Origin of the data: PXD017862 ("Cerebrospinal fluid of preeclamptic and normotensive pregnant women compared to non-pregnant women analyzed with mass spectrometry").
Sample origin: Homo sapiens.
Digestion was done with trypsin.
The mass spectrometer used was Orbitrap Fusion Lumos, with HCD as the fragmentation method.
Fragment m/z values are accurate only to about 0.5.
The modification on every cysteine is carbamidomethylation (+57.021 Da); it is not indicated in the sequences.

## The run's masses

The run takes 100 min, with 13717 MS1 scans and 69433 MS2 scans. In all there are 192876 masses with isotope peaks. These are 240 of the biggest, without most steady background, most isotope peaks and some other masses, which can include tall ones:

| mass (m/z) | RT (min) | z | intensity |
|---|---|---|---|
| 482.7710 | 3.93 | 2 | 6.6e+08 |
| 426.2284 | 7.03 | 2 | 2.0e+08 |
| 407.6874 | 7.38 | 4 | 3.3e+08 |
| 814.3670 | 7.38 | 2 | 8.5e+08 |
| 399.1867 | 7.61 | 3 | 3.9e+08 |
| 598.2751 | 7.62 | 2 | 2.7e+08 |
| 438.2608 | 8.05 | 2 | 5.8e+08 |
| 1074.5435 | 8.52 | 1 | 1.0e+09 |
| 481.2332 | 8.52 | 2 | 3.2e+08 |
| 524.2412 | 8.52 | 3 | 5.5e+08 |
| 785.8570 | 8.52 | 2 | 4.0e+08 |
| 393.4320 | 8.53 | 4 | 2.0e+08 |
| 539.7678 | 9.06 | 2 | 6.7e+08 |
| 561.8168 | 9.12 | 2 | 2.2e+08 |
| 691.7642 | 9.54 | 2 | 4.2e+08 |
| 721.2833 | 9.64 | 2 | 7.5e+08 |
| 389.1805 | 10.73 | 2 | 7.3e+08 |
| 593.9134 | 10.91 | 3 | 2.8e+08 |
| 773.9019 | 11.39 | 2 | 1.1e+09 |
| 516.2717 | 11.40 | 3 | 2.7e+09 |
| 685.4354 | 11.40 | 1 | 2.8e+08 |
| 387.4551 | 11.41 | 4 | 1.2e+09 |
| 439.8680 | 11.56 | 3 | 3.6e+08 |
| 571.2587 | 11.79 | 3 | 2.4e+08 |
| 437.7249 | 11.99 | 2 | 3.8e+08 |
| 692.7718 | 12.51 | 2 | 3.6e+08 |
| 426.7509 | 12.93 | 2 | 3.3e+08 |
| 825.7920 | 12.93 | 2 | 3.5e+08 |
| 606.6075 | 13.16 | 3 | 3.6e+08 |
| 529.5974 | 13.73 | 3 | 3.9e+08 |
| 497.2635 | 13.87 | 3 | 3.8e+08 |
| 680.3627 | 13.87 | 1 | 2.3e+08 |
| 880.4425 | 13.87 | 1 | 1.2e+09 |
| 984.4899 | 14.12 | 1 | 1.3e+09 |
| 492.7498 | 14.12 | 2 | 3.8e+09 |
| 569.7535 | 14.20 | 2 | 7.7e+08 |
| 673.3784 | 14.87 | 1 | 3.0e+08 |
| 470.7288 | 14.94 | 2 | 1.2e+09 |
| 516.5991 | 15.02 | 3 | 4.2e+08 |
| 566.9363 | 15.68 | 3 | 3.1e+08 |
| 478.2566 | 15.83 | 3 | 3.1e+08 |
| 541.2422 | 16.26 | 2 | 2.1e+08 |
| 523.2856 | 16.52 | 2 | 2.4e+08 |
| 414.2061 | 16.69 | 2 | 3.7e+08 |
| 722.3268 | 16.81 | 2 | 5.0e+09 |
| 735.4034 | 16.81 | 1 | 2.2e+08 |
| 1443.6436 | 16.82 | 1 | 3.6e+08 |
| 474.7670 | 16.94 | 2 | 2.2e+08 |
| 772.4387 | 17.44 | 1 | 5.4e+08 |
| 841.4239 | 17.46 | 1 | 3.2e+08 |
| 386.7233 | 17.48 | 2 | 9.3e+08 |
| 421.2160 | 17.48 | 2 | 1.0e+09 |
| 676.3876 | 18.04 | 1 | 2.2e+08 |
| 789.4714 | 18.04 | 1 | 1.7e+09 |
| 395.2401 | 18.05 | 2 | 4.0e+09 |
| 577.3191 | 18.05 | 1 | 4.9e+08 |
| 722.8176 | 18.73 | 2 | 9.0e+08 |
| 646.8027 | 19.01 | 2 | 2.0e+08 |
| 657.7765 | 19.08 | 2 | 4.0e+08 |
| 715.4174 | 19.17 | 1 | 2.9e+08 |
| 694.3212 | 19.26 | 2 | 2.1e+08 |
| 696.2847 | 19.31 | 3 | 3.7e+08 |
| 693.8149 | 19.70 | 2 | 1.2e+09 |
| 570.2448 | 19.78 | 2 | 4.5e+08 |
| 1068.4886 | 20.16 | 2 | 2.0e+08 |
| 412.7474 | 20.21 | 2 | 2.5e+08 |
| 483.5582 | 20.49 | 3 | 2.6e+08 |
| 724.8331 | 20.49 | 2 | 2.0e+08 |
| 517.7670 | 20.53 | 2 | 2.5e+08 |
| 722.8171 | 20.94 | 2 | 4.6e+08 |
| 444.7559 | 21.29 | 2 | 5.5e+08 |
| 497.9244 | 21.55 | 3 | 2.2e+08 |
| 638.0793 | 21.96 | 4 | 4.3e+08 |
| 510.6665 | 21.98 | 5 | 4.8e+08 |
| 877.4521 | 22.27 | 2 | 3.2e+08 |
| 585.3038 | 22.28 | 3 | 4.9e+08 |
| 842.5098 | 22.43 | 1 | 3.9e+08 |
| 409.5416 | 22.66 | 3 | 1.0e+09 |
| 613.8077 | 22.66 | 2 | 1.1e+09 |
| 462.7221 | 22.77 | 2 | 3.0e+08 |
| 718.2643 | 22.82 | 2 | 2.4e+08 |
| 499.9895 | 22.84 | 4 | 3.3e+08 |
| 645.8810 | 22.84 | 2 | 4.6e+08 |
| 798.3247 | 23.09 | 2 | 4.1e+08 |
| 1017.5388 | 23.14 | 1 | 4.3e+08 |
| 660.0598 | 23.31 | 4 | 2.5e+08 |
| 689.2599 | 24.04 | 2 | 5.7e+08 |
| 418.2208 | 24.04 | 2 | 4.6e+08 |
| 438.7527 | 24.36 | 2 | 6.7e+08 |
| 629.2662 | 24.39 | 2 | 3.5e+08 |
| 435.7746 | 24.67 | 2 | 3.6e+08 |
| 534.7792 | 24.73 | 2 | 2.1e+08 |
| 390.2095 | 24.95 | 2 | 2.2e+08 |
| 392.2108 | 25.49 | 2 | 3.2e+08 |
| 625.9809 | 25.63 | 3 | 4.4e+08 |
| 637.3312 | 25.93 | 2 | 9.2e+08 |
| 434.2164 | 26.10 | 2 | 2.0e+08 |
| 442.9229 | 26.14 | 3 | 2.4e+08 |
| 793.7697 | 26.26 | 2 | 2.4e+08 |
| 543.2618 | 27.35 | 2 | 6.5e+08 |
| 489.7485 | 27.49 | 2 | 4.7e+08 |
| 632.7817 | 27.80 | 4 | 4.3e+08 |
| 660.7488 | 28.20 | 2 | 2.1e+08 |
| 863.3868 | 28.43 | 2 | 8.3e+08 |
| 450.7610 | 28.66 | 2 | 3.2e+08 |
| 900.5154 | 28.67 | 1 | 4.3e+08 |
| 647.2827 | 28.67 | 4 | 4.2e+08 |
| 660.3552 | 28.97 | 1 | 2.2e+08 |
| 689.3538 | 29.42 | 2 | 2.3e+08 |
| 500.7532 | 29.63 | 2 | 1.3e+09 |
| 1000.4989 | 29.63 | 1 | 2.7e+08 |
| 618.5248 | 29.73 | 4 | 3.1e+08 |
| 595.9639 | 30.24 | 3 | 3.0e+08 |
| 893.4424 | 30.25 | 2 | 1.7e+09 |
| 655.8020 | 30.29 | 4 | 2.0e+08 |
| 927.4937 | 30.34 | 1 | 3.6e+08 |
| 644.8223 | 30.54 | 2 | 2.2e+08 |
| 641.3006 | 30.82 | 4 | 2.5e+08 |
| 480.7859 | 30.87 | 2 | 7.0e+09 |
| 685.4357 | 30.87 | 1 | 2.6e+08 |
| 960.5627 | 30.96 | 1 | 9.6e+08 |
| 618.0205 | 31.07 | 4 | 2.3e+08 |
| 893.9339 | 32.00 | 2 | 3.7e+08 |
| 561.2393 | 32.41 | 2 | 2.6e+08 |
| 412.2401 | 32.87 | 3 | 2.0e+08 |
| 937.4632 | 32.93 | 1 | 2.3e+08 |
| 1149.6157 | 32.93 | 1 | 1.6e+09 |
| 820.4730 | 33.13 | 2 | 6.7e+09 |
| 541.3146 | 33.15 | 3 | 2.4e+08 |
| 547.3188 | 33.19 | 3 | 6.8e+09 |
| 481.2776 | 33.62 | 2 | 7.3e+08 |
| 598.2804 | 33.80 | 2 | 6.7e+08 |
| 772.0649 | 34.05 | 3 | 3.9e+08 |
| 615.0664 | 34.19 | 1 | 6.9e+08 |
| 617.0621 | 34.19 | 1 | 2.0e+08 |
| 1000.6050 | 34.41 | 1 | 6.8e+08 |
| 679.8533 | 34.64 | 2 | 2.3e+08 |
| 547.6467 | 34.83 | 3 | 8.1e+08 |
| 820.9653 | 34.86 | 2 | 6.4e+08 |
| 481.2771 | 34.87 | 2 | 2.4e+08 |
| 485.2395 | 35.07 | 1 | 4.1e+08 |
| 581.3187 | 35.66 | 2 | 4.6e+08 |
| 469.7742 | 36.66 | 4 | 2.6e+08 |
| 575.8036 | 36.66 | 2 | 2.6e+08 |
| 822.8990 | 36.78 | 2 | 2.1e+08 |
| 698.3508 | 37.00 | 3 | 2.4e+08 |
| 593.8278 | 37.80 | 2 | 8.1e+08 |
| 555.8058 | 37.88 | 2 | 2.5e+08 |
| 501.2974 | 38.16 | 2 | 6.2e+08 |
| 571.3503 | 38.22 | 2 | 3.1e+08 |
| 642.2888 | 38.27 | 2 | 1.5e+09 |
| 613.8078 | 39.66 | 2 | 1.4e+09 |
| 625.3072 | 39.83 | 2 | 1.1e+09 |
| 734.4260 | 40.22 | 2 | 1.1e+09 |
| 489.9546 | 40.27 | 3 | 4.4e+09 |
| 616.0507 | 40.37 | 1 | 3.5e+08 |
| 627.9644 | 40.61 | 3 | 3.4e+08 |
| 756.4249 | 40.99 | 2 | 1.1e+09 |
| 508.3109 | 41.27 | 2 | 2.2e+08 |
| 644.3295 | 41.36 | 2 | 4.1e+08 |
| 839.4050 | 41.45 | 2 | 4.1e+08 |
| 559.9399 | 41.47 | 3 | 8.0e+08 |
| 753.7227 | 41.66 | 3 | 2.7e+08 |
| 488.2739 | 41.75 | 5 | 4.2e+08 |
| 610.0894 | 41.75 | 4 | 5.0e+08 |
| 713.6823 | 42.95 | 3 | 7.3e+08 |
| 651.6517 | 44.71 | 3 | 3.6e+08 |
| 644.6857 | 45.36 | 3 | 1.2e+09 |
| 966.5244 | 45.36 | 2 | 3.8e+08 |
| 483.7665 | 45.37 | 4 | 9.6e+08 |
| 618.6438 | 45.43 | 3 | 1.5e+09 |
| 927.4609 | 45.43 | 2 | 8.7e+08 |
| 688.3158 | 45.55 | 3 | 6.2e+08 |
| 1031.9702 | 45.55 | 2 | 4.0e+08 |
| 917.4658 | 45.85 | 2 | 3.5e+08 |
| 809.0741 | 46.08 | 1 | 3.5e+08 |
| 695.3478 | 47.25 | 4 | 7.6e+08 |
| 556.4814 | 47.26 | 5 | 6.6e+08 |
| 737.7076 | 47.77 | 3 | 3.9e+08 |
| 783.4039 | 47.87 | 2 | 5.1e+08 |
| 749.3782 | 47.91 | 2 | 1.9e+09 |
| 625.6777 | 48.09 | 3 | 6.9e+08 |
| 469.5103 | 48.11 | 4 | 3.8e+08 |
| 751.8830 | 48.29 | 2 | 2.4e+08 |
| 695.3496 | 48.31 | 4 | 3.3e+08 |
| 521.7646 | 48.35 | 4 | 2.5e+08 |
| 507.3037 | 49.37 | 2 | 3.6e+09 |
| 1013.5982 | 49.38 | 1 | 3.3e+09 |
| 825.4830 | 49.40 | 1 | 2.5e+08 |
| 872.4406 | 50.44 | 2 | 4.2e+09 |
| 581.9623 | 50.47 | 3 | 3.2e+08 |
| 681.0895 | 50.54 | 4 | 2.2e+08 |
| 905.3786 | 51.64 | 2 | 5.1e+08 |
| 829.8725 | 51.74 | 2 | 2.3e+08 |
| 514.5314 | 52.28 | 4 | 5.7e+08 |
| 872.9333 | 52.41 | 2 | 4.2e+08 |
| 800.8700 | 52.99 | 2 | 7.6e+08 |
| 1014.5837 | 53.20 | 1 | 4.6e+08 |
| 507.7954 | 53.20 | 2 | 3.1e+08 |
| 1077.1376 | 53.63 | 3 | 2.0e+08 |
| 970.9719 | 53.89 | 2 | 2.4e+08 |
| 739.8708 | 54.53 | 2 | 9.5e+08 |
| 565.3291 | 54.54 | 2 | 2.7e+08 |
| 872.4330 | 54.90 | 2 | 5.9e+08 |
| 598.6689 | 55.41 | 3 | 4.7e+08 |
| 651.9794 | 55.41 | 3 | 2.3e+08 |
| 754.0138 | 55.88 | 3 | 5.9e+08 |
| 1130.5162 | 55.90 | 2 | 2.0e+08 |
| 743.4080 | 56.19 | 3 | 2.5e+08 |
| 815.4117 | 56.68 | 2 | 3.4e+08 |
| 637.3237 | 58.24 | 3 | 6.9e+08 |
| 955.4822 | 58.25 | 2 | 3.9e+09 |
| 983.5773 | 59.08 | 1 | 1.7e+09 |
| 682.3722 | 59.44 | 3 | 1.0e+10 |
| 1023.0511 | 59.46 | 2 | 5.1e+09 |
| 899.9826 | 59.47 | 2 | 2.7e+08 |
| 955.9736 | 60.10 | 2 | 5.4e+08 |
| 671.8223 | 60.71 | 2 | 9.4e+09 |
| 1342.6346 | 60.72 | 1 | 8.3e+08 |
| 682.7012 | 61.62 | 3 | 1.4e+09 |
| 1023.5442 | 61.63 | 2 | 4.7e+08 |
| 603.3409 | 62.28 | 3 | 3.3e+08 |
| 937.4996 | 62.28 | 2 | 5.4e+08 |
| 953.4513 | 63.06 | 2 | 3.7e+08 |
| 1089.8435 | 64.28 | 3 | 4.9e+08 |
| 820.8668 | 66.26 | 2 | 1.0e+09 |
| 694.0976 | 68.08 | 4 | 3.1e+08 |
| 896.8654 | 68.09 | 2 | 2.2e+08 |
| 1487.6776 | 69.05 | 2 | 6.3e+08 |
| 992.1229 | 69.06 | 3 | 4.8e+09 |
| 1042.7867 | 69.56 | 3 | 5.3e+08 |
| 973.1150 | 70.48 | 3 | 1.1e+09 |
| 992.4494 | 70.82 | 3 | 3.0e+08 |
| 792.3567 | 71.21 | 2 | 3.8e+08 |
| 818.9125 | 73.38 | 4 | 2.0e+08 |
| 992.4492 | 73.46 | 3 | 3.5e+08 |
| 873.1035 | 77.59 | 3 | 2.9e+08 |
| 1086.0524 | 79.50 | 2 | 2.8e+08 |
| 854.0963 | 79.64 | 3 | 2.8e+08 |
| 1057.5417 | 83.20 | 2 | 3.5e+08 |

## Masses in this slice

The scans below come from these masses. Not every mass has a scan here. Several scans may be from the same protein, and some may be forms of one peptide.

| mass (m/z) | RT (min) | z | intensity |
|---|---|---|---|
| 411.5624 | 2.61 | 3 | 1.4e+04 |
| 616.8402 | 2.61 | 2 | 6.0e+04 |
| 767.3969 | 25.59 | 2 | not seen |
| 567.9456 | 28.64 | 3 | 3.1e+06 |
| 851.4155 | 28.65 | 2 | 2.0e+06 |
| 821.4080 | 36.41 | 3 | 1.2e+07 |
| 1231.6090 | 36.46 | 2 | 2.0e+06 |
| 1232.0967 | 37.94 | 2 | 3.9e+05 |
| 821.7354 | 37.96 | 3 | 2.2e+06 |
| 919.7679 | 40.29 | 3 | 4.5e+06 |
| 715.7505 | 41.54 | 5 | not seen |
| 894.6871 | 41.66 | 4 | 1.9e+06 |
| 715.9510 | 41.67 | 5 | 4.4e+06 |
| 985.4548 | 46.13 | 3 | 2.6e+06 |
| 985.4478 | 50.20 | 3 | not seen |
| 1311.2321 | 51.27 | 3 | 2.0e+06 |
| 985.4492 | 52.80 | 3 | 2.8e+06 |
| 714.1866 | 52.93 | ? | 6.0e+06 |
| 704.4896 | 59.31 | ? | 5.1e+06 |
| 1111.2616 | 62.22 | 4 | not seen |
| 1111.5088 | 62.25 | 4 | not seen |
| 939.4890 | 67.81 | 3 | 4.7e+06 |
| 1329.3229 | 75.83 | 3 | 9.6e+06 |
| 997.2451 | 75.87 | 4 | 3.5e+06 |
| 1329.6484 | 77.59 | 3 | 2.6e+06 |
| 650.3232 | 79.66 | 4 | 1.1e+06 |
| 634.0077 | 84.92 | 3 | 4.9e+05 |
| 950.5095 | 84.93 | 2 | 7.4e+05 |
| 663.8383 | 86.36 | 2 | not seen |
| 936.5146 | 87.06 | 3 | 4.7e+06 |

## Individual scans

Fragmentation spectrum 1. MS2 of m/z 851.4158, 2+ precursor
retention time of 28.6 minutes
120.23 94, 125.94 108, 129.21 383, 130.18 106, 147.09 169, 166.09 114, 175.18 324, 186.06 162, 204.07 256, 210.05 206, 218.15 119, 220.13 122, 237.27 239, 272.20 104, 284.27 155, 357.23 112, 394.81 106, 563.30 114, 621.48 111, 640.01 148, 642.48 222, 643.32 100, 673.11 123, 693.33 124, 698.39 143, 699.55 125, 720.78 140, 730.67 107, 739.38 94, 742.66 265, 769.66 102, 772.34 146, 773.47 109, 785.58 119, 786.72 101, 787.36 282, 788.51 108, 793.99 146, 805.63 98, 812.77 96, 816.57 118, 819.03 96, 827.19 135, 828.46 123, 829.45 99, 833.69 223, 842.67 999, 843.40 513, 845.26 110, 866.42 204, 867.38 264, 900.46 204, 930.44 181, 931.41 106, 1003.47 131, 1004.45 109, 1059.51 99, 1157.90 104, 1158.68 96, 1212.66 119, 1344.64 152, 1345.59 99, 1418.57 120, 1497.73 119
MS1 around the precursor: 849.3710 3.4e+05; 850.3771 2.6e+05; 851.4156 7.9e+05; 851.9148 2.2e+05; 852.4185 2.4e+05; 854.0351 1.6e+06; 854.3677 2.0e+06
Ion assignments: 175.18 = y1 +R, 930.44 = y9, 1059.51 = y10 +E, 272.20 = b2 +RD, 772.34 = b6, 900.46 = b8 +GA, 1212.66 = b11 +PSQ, 129.21 = a1, 642.48 = b12++ or y12-H2O++, 842.67 = parent-H2O++, 931.41 = y9 isotope
Possible identities:
* RDELEEGAPSQAMLR | 0.99
Source protein: Neuroendocrine convertase 1 (PCSK1, P29120)

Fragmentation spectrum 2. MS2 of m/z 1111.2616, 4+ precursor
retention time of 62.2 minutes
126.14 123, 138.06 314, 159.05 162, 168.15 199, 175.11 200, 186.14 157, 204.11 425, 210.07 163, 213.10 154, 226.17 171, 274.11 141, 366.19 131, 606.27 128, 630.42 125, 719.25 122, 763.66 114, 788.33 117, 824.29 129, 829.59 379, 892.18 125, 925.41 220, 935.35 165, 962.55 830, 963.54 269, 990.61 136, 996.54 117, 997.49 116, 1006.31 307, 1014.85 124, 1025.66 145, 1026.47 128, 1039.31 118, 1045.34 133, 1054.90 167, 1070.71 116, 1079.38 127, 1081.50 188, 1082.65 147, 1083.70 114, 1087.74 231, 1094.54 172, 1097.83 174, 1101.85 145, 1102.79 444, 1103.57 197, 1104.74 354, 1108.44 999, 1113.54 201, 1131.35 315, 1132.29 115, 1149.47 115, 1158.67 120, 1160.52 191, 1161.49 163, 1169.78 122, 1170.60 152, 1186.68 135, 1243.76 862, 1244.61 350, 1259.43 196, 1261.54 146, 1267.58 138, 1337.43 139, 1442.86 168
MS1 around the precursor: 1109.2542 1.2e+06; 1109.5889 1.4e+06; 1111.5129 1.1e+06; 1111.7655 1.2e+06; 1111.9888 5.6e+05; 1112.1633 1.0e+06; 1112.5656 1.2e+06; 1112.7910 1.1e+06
Ion assignments: 175.11 = y1 +R, 788.33 = y6, 925.41 = y7 +H, 1081.50 = y9 +GV, 1267.58 = y10 +W, 1087.74 = y18++, 1131.35 = y19++ +S, 1243.76 = y21++ +PQ, 829.59 = y21+++, 1442.86 = y24++ +PDW, 606.27 = b6, 719.25 = b7 +L, 935.35 = b9 +SE, 1160.52 = b12 +PAG, 1259.43 = b13 +V, 1337.43 = b26++, 962.55 = y16++ or y24+++, 159.05 = immonium W, 1082.65 = y9 isotope, 1161.49 = b12 isotope
Possible identities:
* AMCGGELSEPAGVVLSPDWPQSYSPGQDCVWGVHVQEEKR | 0.90
Source protein: Seizure 6-like protein 2 (SEZ6L2, Q6UXD5)

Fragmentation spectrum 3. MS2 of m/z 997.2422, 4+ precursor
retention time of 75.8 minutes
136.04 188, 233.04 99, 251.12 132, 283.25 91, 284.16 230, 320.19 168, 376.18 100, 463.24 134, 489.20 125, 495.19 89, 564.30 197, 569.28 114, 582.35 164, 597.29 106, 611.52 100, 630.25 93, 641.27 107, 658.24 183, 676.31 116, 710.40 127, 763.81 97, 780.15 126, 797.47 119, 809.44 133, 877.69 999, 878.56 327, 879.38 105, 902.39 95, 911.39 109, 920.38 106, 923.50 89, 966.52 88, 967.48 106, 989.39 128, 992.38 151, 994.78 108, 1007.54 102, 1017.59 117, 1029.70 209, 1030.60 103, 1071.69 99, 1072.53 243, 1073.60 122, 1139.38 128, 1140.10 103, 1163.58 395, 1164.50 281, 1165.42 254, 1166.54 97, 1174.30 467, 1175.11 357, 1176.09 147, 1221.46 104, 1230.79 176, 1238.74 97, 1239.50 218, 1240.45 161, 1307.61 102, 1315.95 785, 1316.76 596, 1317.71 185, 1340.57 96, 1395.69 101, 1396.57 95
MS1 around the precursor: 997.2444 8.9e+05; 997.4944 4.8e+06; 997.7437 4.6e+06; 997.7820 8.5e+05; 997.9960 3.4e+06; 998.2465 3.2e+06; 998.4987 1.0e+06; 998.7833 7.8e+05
Ion assignments: 376.18 = y3 +NDK, 489.20 = y4 +I, 1072.53 = y9, 1395.69 = y12 +GHE, 1174.30 = y21++, 1238.74 = y22++ +Q, 1315.95 = y24++ +PG, 877.69 = y24+++, 676.31 = b8, 920.38 = b10 +PF, 1007.54 = b11 +S, 658.24 = b8-H2O, 902.39 = b10-H2O, 989.39 = b11-H2O, 1239.50 = b13-H2O, 1139.38 = y20++ or b23++, 136.04 = immonium Y, 1073.60 = y9 isotope, 1240.45 = b13-H2O isotope, 1396.57 = y12 isotope
Possible identities:
* SSGTGQGTPFSYSVPGQANEIVLLEAGHEPMELLINDK | 0.90
Source protein: Neuronal pentraxin receptor (NPTXR, O95502)

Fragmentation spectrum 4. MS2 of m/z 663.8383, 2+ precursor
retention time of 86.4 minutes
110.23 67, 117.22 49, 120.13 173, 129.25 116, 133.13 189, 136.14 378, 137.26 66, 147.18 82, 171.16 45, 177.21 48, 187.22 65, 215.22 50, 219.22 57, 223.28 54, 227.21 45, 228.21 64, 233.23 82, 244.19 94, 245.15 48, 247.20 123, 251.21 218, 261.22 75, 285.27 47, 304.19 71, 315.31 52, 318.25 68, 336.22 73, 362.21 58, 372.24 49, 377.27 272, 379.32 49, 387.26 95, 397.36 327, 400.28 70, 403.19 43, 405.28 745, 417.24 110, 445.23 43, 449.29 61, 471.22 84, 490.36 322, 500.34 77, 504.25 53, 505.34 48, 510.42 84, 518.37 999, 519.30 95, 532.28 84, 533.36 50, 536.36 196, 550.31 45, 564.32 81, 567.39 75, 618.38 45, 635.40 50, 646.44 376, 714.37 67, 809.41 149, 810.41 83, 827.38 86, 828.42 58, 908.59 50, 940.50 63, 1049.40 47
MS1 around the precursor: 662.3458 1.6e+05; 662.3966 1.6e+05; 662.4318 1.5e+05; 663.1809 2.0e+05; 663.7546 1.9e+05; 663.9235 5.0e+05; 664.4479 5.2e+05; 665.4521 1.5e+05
Ion assignments: 147.18 = y1 +K, 261.22 = y2 +N, 646.44 = y5 +QKE, 405.28 = b3 +KM[Oxidation]E, 129.25 = y1-H2O, 244.19 = y2-NH3, 372.24 = y3-H2O, 387.26 = b3-H2O, 377.27 = a3, 490.36 = a4, 518.37 = y4 or b4, 809.41 = b6 or y6, 136.14 = immonium Y
Possible identities:
* KM[Oxidation]EIYQKENK | 0.95
Source protein: CDK-activating kinase assembly factor MAT1 (MNAT1, P51948)

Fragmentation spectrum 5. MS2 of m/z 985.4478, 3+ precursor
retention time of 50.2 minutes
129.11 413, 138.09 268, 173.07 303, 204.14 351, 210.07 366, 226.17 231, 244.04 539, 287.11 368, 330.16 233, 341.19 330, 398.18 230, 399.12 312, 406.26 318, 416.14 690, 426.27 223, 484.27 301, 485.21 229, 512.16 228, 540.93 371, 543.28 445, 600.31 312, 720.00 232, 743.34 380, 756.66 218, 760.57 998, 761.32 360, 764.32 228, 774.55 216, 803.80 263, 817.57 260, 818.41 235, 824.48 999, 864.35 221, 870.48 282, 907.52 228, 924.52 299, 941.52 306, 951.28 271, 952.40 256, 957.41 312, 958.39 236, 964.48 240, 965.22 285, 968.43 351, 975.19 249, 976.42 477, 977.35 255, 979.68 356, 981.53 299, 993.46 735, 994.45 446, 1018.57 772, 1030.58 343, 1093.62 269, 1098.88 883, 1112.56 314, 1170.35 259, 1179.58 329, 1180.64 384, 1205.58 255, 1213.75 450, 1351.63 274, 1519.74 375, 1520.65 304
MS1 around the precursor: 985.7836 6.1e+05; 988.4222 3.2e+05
Ion assignments: 406.26 = y4, 543.28 = y5 +H, 743.34 = y7 +SI, 993.46 = y9 +SY, 1179.58 = y11 +SV, 1351.63 = y13 +GD, 1519.74 = y15 +PA, 760.57 = y15++, 924.52 = y18++ +NVD, 975.19 = y19++ +T, 1112.56 = y21++ +FQ, 1170.35 = y22++ +D, 1213.75 = y23++ +S, 173.07 = b2 +N[Deamidated]G, 287.11 = b3 +N, 416.14 = b4 +E, 981.53 = b19++, 129.11 = y1-H2O, 398.18 = b4-H2O, 399.12 = b4-NH3, 512.16 = b5-NH3, 979.68 = parent-H2O+++, 994.45 = y9 isotope, 1520.65 = y15 isotope
Possible identities:
* N[Deamidated]GNELSDFQTNVDPAGDSVSYSIHSTAK | 0.75
* NGN[Deamidated]ELSDFQTNVDPAGDSVSYSIHSTAK | 0.15
Source protein: Signal-regulatory protein beta-1 isoform 3 (SIRPB1, Q5TFQ8)

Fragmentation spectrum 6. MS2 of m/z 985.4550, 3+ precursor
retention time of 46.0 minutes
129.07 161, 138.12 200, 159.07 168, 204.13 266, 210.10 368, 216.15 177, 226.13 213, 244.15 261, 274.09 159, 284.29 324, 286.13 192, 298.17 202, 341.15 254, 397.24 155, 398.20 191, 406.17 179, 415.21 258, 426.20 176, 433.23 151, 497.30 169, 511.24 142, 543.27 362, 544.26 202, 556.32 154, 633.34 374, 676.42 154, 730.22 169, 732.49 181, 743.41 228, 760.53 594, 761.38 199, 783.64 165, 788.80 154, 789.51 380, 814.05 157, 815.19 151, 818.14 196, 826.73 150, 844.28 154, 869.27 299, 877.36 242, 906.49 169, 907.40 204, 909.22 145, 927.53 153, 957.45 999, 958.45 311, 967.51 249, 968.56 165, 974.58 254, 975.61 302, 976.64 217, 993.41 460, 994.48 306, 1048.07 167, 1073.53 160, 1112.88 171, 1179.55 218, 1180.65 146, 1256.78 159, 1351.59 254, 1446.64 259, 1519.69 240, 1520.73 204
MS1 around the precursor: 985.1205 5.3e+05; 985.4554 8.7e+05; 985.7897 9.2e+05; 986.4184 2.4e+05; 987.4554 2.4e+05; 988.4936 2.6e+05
Ion assignments: 406.17 = y4, 543.27 = y5 +H, 743.41 = y7 +SI, 906.49 = y8 +Y, 993.41 = y9 +S, 497.30 = y9++, 1179.55 = y11 +SV, 1351.59 = y13 +GD, 676.42 = y13++, 1519.69 = y15 +PA, 760.53 = y15++, 818.14 = y16++ +D, 1112.88 = y21++, 286.13 = b3 +NGN, 415.21 = b4 +E, 730.22 = b7 +LSD, 877.36 = b8 +F, 129.07 = y1-H2O, 398.20 = b4-NH3, 994.48 = y9 isotope, 1180.65 = y11 isotope, 1520.73 = y15 isotope
Possible identities:
* NGNELSDFQTNVDPAGDSVSYSIHSTAK at M+1 | 0.98
Source protein: Signal-regulatory protein beta-1 isoform 3 (SIRPB1, Q5TFQ8)

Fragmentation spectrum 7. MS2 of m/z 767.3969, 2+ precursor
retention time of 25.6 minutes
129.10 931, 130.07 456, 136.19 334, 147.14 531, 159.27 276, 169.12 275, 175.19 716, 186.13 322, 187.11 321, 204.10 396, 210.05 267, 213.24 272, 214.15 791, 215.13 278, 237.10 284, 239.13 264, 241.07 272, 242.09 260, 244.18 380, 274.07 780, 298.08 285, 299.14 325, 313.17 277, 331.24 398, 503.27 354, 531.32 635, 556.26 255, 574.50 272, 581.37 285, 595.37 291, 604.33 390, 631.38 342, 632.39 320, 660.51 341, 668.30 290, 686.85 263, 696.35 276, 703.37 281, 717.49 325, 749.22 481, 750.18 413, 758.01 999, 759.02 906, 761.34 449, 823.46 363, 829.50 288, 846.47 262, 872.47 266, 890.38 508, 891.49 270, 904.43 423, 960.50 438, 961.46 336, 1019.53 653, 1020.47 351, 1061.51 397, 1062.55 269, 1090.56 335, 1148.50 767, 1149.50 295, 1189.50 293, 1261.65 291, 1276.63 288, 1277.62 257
Ion assignments: 175.19 = y1 +R, 331.24 = y2 +R, 531.32 = y4 +AE, 846.47 = y7 +SLD, 660.51 = y11++, 696.35 = y12++ +A, 214.15 = b3 +AAA, 556.26 = b6 +IQT, 313.17 = y2-H2O, 829.50 = y7-NH3, 1189.50 = y10-NH3, 686.85 = y12-H2O++, 186.13 = a3, 758.01 = parent-H2O++
Possible identities:
* AAAIQTMSLDAERR at M+1 | 0.99
Source protein: Semaphorin-7A (SEMA7A, O75326)

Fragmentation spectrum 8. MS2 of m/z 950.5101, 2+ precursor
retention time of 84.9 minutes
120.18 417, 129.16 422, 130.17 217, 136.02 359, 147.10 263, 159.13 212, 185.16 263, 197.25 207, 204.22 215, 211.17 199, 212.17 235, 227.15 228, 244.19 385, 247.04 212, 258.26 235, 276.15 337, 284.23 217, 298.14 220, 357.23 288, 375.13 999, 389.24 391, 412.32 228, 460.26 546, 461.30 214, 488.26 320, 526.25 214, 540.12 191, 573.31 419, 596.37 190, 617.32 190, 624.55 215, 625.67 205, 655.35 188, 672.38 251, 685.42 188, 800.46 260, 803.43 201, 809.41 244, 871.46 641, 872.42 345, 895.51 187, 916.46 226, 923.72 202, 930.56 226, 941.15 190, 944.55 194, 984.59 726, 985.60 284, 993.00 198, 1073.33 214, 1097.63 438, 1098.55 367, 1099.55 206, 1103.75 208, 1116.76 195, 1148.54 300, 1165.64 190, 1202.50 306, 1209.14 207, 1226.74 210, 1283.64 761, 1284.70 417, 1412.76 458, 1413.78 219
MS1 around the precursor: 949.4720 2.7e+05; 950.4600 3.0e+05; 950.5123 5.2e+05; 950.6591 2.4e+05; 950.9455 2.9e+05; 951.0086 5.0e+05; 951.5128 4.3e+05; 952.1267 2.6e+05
Ion assignments: 147.10 = y1 +K, 276.15 = y2 +E, 389.24 = y3 +L, 460.26 = y4 +A, 573.31 = y5 +L, 672.38 = y6 +V, 800.46 = y7 +Q, 871.46 = y8 +A, 984.59 = y9 +L, 1097.63 = y10 +L, 1226.74 = y11 +Q[Deamidated], 1283.64 = y12 +G, 1412.76 = y13 +E, 247.04 = b2 +MD, 375.13 = b3 +Q, 488.26 = b4 +L, 617.32 = b5 +E, 803.43 = b7 +GQ[Deamidated], 916.46 = b8 +L, 129.16 = y1-H2O, 655.35 = y6-NH3, 357.23 = b3-H2O, 461.30 = y4 isotope, 872.42 = y8 isotope, 985.60 = y9 isotope, 1098.55 = y10 isotope, 1284.70 = y12 isotope, 1413.78 = y13 isotope
Possible identities:
* MDQLEGQ[Deamidated]LLAQVLALEK | 0.98
Source protein: Neuronal pentraxin receptor (NPTXR, O95502)

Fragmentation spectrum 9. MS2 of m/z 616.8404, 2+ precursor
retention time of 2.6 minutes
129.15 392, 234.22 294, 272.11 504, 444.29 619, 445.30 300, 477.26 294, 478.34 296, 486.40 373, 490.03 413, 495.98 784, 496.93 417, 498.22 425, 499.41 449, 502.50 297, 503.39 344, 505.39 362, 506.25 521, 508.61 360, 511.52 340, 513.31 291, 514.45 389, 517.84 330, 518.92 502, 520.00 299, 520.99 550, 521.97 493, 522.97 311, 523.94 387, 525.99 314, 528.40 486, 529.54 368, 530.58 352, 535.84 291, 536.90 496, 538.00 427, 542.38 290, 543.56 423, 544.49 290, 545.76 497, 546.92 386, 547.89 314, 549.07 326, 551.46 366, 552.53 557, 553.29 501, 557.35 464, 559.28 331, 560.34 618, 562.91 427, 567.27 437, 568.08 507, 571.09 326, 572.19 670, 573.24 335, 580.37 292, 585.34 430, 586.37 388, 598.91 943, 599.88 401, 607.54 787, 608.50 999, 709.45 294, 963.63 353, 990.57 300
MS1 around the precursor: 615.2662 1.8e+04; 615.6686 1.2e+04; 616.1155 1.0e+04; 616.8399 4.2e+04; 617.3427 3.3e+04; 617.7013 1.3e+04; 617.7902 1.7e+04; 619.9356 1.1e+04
Ion assignments: 234.22 = y2 +SK, 444.29 = y4 +PL, 572.19 = y5 +K, 709.45 = y6 +H, 990.57 = y9 +GSH, 495.98 = y9++, 560.34 = y10++ +Q[Deamidated], 129.15 = y1-H2O, 272.11 = a3, 573.24 = y5 isotope
Possible identities:
* LQ[Deamidated]GSHHKPLSK | 0.99
Source protein: Prosaposin receptor GPR37 (GPR37, O15354)

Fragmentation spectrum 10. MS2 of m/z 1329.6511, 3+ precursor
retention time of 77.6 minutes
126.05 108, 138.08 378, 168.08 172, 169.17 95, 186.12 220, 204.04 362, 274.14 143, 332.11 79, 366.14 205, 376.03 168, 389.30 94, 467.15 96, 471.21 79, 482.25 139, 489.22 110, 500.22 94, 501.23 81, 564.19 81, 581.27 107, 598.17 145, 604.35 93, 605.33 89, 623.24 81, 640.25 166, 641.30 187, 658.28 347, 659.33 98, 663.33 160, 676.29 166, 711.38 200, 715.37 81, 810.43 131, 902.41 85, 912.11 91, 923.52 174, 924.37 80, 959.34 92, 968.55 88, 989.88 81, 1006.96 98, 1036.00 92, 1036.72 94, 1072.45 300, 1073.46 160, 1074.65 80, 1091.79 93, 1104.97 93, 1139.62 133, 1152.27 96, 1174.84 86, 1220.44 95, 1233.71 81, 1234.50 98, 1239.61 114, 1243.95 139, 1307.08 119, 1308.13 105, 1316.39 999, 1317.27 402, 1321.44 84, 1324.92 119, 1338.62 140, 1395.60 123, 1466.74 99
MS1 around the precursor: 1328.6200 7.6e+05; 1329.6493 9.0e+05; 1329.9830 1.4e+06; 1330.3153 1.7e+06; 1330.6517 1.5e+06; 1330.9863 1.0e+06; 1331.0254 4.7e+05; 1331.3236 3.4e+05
Compared with scan 3, the neutral mass is about 0.99 Da heavier. Recurring here: scan 3's b8, y3, y4, y9, y12 and y24++.
Ion assignments: 376.03 = y3 +NDK, 489.22 = y4 +I, 715.37 = y6 +LL, 1072.45 = y9 +PME, 1338.62 = y11 +HE, 1395.60 = y12 +G, 1466.74 = y13 +A, 1139.62 = y20++, 1316.39 = y24++, 676.29 = b8, 1324.92 = b27++, 471.21 = y4-H2O, 1307.08 = y24-H2O++, 500.22 = b6-H2O, 658.28 = b8-H2O, 968.55 = b20-H2O++, 204.04 = a3, 902.41 = b10-H2O or y16-H2O++, 659.33 = b8-H2O isotope, 1073.46 = y9 isotope
Possible identities:
* SSGTGQGTPFSYSVPGQAN[Deamidated]EIVLLEAGHEPMELLINDK | 0.55
* SSGTGQGTPFSYSVPGQ[Deamidated]ANEIVLLEAGHEPMELLINDK | 0.20
* other | 0.25
The peaks do not settle the modification site.
Source protein: Neuronal pentraxin receptor (NPTXR, O95502), if the peptide is right

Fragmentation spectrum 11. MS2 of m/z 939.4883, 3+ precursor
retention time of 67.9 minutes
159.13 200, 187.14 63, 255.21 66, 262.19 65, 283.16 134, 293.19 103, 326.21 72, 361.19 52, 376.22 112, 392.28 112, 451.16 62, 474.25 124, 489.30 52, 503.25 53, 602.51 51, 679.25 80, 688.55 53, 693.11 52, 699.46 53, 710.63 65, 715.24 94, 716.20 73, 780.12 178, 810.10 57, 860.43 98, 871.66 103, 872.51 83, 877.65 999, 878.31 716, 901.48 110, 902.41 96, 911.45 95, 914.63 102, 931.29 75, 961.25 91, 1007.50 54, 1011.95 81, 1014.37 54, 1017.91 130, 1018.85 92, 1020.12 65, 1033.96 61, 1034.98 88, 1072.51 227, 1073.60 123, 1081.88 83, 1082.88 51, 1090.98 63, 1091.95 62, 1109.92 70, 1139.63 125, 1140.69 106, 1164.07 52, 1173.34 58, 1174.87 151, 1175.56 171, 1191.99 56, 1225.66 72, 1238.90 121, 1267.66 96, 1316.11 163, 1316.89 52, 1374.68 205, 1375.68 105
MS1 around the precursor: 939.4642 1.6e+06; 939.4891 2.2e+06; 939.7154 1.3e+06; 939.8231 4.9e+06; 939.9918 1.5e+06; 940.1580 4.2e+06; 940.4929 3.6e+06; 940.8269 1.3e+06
Against scan 3, the neutral mass is about 1169.50 Da lighter. Recurring here: that scan's y3, y4, y9, y22++, y24++ and y24+++.
Ion assignments: 262.19 = y2 +DK, 376.22 = y3 +N, 489.30 = y4 +I, 715.24 = y6 +LL, 1072.51 = y9 +PME, 911.45 = y16++, 961.25 = y17++ +V, 1017.91 = y18++ +I, 1081.88 = y19++ +E, 1174.87 = y21++ +AN, 1238.90 = y22++ +Q, 1316.11 = y24++ +PG, 877.65 = y24+++, 187.14 = b2 +SV, 392.28 = b8++, 451.16 = b5-H2O, 878.31 = b9-H2O, 159.13 = a2, 1073.60 = y9 isotope
Possible identities:
* SVPGQANEIVLLEAGHEPMELLINDK | 0.99
Source protein: Neuronal pentraxin receptor (NPTXR, O95502)

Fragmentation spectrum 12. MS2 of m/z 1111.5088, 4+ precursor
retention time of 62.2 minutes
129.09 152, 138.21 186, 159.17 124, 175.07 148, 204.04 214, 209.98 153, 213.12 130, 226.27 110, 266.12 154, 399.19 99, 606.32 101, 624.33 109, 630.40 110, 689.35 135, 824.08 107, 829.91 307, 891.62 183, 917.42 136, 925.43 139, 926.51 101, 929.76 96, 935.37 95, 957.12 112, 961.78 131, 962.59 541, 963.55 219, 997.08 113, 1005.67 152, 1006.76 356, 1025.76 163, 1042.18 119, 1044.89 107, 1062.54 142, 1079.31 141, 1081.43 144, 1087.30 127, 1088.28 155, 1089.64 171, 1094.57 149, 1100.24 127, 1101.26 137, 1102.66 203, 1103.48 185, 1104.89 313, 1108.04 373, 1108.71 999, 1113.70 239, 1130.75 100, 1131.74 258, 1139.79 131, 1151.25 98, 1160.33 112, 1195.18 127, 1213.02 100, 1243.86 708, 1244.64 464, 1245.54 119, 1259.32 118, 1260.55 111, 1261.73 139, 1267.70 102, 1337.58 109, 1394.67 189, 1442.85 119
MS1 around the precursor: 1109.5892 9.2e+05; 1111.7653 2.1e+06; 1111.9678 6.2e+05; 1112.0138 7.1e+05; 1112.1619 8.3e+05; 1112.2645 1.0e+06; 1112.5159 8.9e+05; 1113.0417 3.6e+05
Ion assignments: 689.35 = y5, 925.43 = y7 +HV, 1081.43 = y9 +GV, 1267.70 = y10 +W, 1243.86 = y21++, 829.91 = y21+++, 1394.67 = y23++ +DW, 1062.54 = y27+++, 606.32 = b6, 935.37 = b9 +LSE, 1160.33 = b12 +PAG, 917.42 = b9-H2O, 175.07 = y1 or a2, 962.59 = y24+++ or y16++, 1337.58 = b26++ or y22++, 159.17 = immonium W, 926.51 = y7 isotope
Possible identities:
* AMCGGELSEPAGVVLSPDWPQ[Deamidated]SYSPGQDCVWGVHVQEEKR | 0.45
* AMCGGELSEPAGVVLSPDWPQSYSPGQ[Deamidated]DCVWGVHVQEEKR | 0.30
* AMCGGELSEPAGVVLSPDWPQSYSPGQDCVWGVHVQEEKR at M+1 | 0.15
* other | 0.10
Source protein: Seizure 6-like protein 2 (SEZ6L2, Q6UXD5)

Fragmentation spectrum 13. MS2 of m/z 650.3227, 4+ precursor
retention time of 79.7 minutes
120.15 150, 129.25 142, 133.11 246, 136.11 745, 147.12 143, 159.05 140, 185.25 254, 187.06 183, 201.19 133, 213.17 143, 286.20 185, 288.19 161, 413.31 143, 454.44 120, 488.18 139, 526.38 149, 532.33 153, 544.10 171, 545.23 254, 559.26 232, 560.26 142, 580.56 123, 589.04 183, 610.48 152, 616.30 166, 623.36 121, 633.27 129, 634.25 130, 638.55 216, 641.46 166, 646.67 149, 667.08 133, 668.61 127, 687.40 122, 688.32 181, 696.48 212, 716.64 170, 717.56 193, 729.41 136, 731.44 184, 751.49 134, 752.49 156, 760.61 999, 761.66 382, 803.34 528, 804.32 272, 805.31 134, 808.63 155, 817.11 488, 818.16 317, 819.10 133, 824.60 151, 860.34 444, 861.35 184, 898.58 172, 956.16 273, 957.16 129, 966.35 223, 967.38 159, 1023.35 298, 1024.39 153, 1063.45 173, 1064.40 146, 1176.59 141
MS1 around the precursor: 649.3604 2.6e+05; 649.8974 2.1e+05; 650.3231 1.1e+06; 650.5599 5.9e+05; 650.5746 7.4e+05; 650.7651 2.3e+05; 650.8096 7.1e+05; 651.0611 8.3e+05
Ion assignments: 147.12 = y1 +K, 413.31 = y6++, 898.58 = y14++, 589.04 = b4, 803.34 = b6 +IT, 1063.45 = b8 +M[Oxidation]L, 610.48 = b9++ +R, 716.64 = b11++ +DP, 633.27 = y10++ or y15+++, 120.15 = immonium F, 136.11 = immonium Y, 159.05 = immonium W, 804.32 = b6 isotope, 1064.40 = b8 isotope
Possible identities:
* N[Deamidated]FYYITM[Oxidation]LRDPVSRYLSEWK | 0.40
* other | 0.60
Source protein: Heparan-sulfate 6-O-sulfotransferase 3 (HS6ST3, Q8IZP7), if the peptide is right

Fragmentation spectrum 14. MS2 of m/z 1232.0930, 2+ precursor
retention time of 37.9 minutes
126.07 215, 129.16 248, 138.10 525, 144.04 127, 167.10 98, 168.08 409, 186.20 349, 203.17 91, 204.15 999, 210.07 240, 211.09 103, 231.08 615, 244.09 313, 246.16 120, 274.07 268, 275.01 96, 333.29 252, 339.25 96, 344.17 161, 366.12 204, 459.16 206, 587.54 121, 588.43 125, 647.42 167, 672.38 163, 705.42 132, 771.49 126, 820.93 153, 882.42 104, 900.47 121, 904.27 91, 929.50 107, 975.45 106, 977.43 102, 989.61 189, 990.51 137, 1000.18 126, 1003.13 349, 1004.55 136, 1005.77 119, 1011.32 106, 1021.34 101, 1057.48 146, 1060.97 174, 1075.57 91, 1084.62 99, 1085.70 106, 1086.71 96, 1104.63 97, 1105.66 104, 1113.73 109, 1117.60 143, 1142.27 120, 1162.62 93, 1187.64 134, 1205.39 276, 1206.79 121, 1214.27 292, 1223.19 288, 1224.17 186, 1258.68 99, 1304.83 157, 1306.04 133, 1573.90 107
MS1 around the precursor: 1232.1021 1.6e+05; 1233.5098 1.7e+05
Ion assignments: 246.16 = y2 +VK, 333.29 = y3 +S, 647.42 = y6 +NSI, 989.61 = y9 +VQD, 1104.63 = y10 +D, 1205.39 = y11 +T, 1304.83 = y12 +V, 1003.13 = y18++, 231.08 = b2 +TE, 344.17 = b3 +I, 459.16 = b4 +D, 587.54 = b5 +K, 771.49 = b7 +PS, 900.47 = b8 +Q[Deamidated], 1258.68 = b11 +MQV, 1573.90 = b14 +TDV, 129.16 = y1-H2O, 1187.64 = y11-H2O, 882.42 = b8-H2O, 203.17 = a2, 1223.19 = parent-H2O++, 990.51 = y9 isotope
Possible identities:
* TEIDKPSQ[Deamidated]MQVTDVQDNSISVK | 0.85
* other | 0.15
Source protein: Fibronectin (FN1, P02751)

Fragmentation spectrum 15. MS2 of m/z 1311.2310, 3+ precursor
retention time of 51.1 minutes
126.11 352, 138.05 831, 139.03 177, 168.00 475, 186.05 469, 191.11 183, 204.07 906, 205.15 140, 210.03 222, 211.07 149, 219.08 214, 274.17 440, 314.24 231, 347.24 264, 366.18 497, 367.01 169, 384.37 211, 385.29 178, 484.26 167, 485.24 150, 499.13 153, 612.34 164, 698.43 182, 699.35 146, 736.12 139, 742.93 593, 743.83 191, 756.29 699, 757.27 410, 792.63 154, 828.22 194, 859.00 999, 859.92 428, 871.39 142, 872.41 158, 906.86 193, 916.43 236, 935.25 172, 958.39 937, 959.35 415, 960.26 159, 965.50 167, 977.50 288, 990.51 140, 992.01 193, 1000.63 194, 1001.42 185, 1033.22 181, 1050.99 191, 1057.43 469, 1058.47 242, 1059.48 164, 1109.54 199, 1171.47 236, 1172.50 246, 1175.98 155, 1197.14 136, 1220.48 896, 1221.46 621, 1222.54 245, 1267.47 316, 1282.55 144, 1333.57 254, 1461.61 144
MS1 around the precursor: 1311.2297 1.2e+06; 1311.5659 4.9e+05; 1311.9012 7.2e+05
Ion assignments: 756.29 = y6, 871.39 = y7 +D, 958.39 = y8 +S, 1057.43 = y9 +V, 1220.48 = y10 +Y, 1333.57 = y11 +I, 1461.61 = y13 +GA, 219.08 = b2 +SM, 347.24 = b3 +Q, 965.50 = b17++, 484.26 = b5-NH3, 992.01 = b18-H2O++, 1175.98 = b22-H2O++, 191.11 = a2, 757.27 = y6 isotope, 959.35 = y8 isotope, 1058.47 = y9 isotope, 1221.46 = y10 isotope
Possible identities:
* SMQPGSDQNHFCQPTDVAVDPGTGAIYVSDGYCNSR at M+1 | 0.90
Source protein: Peptidyl-glycine alpha-amidating monooxygenase (PAM, P19021)

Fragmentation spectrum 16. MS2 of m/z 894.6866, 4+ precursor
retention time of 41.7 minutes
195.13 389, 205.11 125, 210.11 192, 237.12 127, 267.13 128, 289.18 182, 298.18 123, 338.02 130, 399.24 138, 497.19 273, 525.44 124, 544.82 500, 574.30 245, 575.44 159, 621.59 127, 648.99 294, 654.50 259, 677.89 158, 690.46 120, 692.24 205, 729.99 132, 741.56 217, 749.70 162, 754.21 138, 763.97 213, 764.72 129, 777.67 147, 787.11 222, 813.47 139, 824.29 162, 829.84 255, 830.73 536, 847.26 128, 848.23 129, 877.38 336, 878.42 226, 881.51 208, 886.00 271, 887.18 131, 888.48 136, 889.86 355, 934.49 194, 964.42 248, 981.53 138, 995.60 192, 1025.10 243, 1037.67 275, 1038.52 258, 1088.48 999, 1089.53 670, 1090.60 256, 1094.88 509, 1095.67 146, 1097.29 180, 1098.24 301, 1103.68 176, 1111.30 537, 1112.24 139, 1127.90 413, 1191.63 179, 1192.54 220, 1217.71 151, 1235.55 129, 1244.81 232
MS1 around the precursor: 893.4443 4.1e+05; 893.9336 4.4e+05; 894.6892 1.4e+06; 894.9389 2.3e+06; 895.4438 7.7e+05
Ion assignments: 289.18 = y3 +GGR, 574.30 = y5 +WV, 847.26 = y8 +SSV, 934.49 = y9 +S, 1088.48 = y11 +PG, 544.82 = y11++, 1217.71 = y12 +E, 1025.10 = y19++, 1094.88 = y30+++, 1127.90 = y31+++ +V, 195.13 = b2 +GH, 964.42 = b9, 648.99 = b12++ +FGQ, 763.97 = b14++ +TE, 621.59 = b17+++ +PHT, 1037.67 = b19++ +VL, 1111.30 = b20++ +F, 677.89 = y13++ or y19-H2O+++, 889.86 = parent-H2O++++
Possible identities:
* GHVGQDRVDFGQTEPHTVLFHEPGSSSVWVGGR at M+1 | 0.85
* other | 0.15
Source protein: Semaphorin-7A (SEMA7A, O75326)

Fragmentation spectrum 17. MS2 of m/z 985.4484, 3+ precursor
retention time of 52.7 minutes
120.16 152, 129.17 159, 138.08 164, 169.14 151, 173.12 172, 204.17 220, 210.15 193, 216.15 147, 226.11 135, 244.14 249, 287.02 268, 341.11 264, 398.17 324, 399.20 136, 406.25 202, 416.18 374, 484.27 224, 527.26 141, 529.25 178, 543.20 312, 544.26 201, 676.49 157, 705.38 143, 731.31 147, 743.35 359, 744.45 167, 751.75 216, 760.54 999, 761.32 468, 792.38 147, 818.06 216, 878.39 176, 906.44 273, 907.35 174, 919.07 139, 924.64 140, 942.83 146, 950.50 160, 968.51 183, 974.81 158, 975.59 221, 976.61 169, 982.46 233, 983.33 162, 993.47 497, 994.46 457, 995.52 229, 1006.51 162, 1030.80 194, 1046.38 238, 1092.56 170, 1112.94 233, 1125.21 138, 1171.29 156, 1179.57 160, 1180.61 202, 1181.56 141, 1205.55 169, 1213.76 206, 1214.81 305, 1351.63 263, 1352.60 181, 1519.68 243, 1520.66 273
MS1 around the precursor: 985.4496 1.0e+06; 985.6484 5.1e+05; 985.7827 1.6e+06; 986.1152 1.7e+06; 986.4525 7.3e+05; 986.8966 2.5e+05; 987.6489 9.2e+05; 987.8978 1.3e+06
Ion assignments: 406.25 = y4, 543.20 = y5 +H, 743.35 = y7 +SI, 906.44 = y8 +Y, 993.47 = y9 +S, 1092.56 = y10 +V, 1179.57 = y11 +S, 1351.63 = y13 +GD, 676.49 = y13++, 1519.68 = y15 +PA, 760.54 = y15++, 818.06 = y16++ +D, 924.64 = y18++ +NV, 974.81 = y19++ +T, 1112.94 = y21++ +FQ, 1213.76 = y23++ +SD, 173.12 = b2 +N[Deamidated]G, 287.02 = b3 +N, 416.18 = b4 +E, 529.25 = b5 +L, 731.31 = b7 +SD, 878.39 = b8 +F, 1006.51 = b9 +Q, 398.17 = b4-H2O, 120.16 = immonium F, 744.45 = y7 isotope, 907.35 = y8 isotope, 1352.60 = y13 isotope, 1520.66 = y15 isotope
Possible identities:
* N[Deamidated]GNELSDFQTNVDPAGDSVSYSIHSTAK | 0.95
Source protein: Signal-regulatory protein beta-1 isoform 3 (SIRPB1, Q5TFQ8)

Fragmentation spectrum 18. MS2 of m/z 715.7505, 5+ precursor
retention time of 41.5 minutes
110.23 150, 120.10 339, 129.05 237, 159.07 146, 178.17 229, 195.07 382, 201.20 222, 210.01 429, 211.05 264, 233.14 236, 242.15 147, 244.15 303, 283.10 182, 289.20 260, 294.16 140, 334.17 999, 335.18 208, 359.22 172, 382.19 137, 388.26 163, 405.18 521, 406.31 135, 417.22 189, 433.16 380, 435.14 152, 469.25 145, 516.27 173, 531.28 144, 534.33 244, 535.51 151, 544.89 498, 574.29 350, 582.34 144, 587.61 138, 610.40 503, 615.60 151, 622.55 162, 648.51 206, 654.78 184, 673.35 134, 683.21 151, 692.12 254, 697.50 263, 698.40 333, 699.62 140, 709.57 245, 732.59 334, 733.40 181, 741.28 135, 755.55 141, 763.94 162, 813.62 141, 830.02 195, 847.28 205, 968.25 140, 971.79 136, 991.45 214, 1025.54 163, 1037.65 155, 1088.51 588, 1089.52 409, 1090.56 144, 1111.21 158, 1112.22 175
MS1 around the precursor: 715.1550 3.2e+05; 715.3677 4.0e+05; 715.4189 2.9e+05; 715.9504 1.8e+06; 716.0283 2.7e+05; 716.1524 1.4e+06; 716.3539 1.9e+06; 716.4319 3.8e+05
Ion assignments: 289.20 = y3 +GGR, 388.26 = y4 +V, 574.29 = y5 +W, 673.35 = y6 +V, 847.28 = y8 +SS, 991.45 = y10 +GS, 1088.51 = y11 +P, 544.89 = y11++, 195.07 = b2 +GH, 294.16 = b3 +V, 763.94 = b14++, 1037.65 = b19++, 1111.21 = b20++ +F, 830.02 = b22+++ +HE, 120.10 = immonium F, 159.07 = immonium W
Possible identities:
* GHVGQDRVDFGQTEPHTVLFHEPGSSSVWVGGR | 0.99
Source protein: Semaphorin-7A (SEMA7A, O75326)

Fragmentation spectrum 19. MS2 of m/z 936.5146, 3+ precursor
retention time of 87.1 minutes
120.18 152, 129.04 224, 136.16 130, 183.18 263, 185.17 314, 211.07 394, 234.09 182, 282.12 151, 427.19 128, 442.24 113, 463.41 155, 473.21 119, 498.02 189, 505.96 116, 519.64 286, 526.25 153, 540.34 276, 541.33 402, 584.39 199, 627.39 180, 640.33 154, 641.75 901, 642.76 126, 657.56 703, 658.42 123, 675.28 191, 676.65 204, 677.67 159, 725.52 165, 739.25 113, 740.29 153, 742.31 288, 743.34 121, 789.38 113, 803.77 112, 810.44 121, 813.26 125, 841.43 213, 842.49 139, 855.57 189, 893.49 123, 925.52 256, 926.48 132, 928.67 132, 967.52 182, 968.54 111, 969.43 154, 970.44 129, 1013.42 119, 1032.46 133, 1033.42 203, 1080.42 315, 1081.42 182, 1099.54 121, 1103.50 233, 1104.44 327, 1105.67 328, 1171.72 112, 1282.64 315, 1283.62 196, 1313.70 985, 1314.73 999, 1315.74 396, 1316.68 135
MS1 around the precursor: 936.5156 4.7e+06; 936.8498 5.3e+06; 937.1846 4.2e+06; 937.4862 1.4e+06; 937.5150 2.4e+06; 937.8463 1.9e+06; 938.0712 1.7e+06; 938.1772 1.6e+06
Ion assignments: 234.09 = y2 +SK, 675.28 = y6, 1032.46 = y9 +EDI, 1103.50 = y10 +A, 1313.70 = y12 +PL, 657.56 = y12++, 185.17 = b2 +LA, 442.24 = b4 +Q[Deamidated]K, 541.33 = b5 +V, 810.44 = b8 +PTA, 925.52 = b9 +D, 463.41 = b9++, 584.39 = b11++ +LE, 1282.64 = b12 +D, 641.75 = b12++, 129.04 = y1-H2O, 926.48 = b9 isotope, 1283.62 = b12 isotope, 1314.73 = y12 isotope
Possible identities:
* LAQ[Deamidated]KVPTADLEDVLPLAEDITNILSK | 0.98
Source protein: Vitamin D-binding protein (GC, P02774)

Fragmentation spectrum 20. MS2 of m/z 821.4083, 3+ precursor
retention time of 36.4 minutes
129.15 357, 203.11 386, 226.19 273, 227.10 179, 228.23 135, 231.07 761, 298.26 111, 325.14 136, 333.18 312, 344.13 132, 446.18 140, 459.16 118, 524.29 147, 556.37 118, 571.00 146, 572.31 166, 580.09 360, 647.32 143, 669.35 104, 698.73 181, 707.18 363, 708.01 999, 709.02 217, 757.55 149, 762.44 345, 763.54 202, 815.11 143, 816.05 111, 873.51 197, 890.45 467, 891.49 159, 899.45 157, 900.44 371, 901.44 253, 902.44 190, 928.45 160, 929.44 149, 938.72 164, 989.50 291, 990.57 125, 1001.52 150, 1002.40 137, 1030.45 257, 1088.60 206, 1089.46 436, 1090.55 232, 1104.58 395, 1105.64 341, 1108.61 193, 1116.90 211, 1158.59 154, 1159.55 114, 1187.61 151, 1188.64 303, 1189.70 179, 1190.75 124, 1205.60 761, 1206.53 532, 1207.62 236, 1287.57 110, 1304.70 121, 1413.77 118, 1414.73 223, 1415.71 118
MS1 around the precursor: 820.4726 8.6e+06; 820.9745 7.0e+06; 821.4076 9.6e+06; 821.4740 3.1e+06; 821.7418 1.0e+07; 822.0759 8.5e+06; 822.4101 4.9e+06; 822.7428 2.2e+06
Against scan 14, this peptide measures about 0.97 Da lighter. The peaks in common include that scan's b3, b4, y3, y6, y9, y10, y11 and y12.
Ion assignments: 333.18 = y3 +SVK, 647.32 = y6 +NSI, 762.44 = y7 +D, 890.45 = y8 +Q, 989.50 = y9 +V, 1104.58 = y10 +D, 1205.60 = y11 +T, 1304.70 = y12 +V, 938.72 = y17++, 707.18 = y19+++ +DK, 1116.90 = y20++ +I, 231.07 = b2 +TE, 344.13 = b3 +I, 459.16 = b4 +D, 899.45 = b8, 1030.45 = b9 +M, 580.09 = b10++ +Q, 129.15 = y1-H2O, 873.51 = y8-NH3, 1187.61 = y11-H2O, 1414.73 = y13-H2O, 708.01 = y13-H2O++, 203.11 = a2, 446.18 = y4 or y8++, 1158.59 = b10 or b21++, 763.54 = y7 isotope, 891.49 = y8 isotope, 990.57 = y9 isotope, 1105.64 = y10 isotope, 1206.53 = y11 isotope, 1415.71 = y13-H2O isotope
Possible identities:
* TEIDKPSQMQVTDVQDNSISVK | 0.99
Source protein: Fibronectin (FN1, P02751)

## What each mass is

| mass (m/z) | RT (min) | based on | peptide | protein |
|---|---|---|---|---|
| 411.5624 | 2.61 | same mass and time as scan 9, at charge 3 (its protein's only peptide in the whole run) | LQ[Deamidated]GSHHKPLSK | GPR37 (rests on one peptide) |
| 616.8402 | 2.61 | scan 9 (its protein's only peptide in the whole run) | LQ[Deamidated]GSHHKPLSK | GPR37 (rests on one peptide) |
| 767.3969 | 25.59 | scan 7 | AAAIQTMSLDAERR at M+1 | SEMA7A |
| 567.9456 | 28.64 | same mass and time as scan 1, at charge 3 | RDELEEGAPSQAMLR | PCSK1 |
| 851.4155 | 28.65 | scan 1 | RDELEEGAPSQAMLR | PCSK1 |
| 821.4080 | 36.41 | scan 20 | TEIDKPSQMQVTDVQDNSISVK | FN1 |
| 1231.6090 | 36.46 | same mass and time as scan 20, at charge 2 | TEIDKPSQMQVTDVQDNSISVK | FN1 |
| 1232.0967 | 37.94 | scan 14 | TEIDKPSQ[Deamidated]MQVTDVQDNSISVK | FN1 |
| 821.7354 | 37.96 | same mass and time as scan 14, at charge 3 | TEIDKPSQ[Deamidated]MQVTDVQDNSISVK | FN1 |
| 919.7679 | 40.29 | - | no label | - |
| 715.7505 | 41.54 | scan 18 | GHVGQDRVDFGQTEPHTVLFHEPGSSSVWVGGR | SEMA7A |
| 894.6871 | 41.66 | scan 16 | GHVGQDRVDFGQTEPHTVLFHEPGSSSVWVGGR at M+1 | SEMA7A |
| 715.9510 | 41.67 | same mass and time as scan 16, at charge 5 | GHVGQDRVDFGQTEPHTVLFHEPGSSSVWVGGR at M+1 | SEMA7A |
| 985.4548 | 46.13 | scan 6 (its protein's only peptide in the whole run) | NGNELSDFQTNVDPAGDSVSYSIHSTAK at M+1 | SIRPB1 (rests on one peptide) |
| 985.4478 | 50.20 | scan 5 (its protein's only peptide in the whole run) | N[Deamidated]GNELSDFQTNVDPAGDSVSYSIHSTAK (uncertain) | SIRPB1 (rests on one peptide) |
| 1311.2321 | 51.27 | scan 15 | SMQPGSDQNHFCQPTDVAVDPGTGAIYVSDGYCNSR at M+1 | PAM |
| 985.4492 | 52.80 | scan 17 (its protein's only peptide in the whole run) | N[Deamidated]GNELSDFQTNVDPAGDSVSYSIHSTAK | SIRPB1 (rests on one peptide) |
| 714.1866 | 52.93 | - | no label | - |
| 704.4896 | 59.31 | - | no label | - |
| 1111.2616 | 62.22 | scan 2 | AMCGGELSEPAGVVLSPDWPQSYSPGQDCVWGVHVQEEKR | SEZ6L2 |
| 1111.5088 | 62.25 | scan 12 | AMCGGELSEPAGVVLSPDWPQ[Deamidated]SYSPGQDCVWGVHVQEEKR (modification uncertain) | SEZ6L2 |
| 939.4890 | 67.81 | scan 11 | SVPGQANEIVLLEAGHEPMELLINDK | NPTXR |
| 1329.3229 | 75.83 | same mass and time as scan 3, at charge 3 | SSGTGQGTPFSYSVPGQANEIVLLEAGHEPMELLINDK | NPTXR |
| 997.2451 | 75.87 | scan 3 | SSGTGQGTPFSYSVPGQANEIVLLEAGHEPMELLINDK | NPTXR |
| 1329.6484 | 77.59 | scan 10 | SSGTGQGTPFSYSVPGQAN[Deamidated]EIVLLEAGHEPMELLINDK (uncertain) | NPTXR, if the peptide is right |
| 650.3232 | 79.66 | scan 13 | N[Deamidated]FYYITM[Oxidation]LRDPVSRYLSEWK (only a guess) | HS6ST3, if the peptide is right |
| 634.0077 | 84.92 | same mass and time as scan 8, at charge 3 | MDQLEGQ[Deamidated]LLAQVLALEK | NPTXR |
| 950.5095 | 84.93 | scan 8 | MDQLEGQ[Deamidated]LLAQVLALEK | NPTXR |
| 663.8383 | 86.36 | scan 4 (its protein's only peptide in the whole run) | KM[Oxidation]EIYQKENK | MNAT1 (rests on one peptide) |
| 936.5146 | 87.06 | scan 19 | LAQ[Deamidated]KVPTADLEDVLPLAEDITNILSK | GC |

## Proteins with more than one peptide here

- Scans 3, 8 and 11: 3 peptides of Neuronal pentraxin receptor (NPTXR, O95502). These scans cover residues 235-251 and 329-366 of its 500 residues. Scan 10 may belong here too.
- Scans 7, 16 and 18: 2 peptides of Semaphorin-7A (SEMA7A, O75326). These scans cover residues 60-92 and 462-475 of its 666 residues.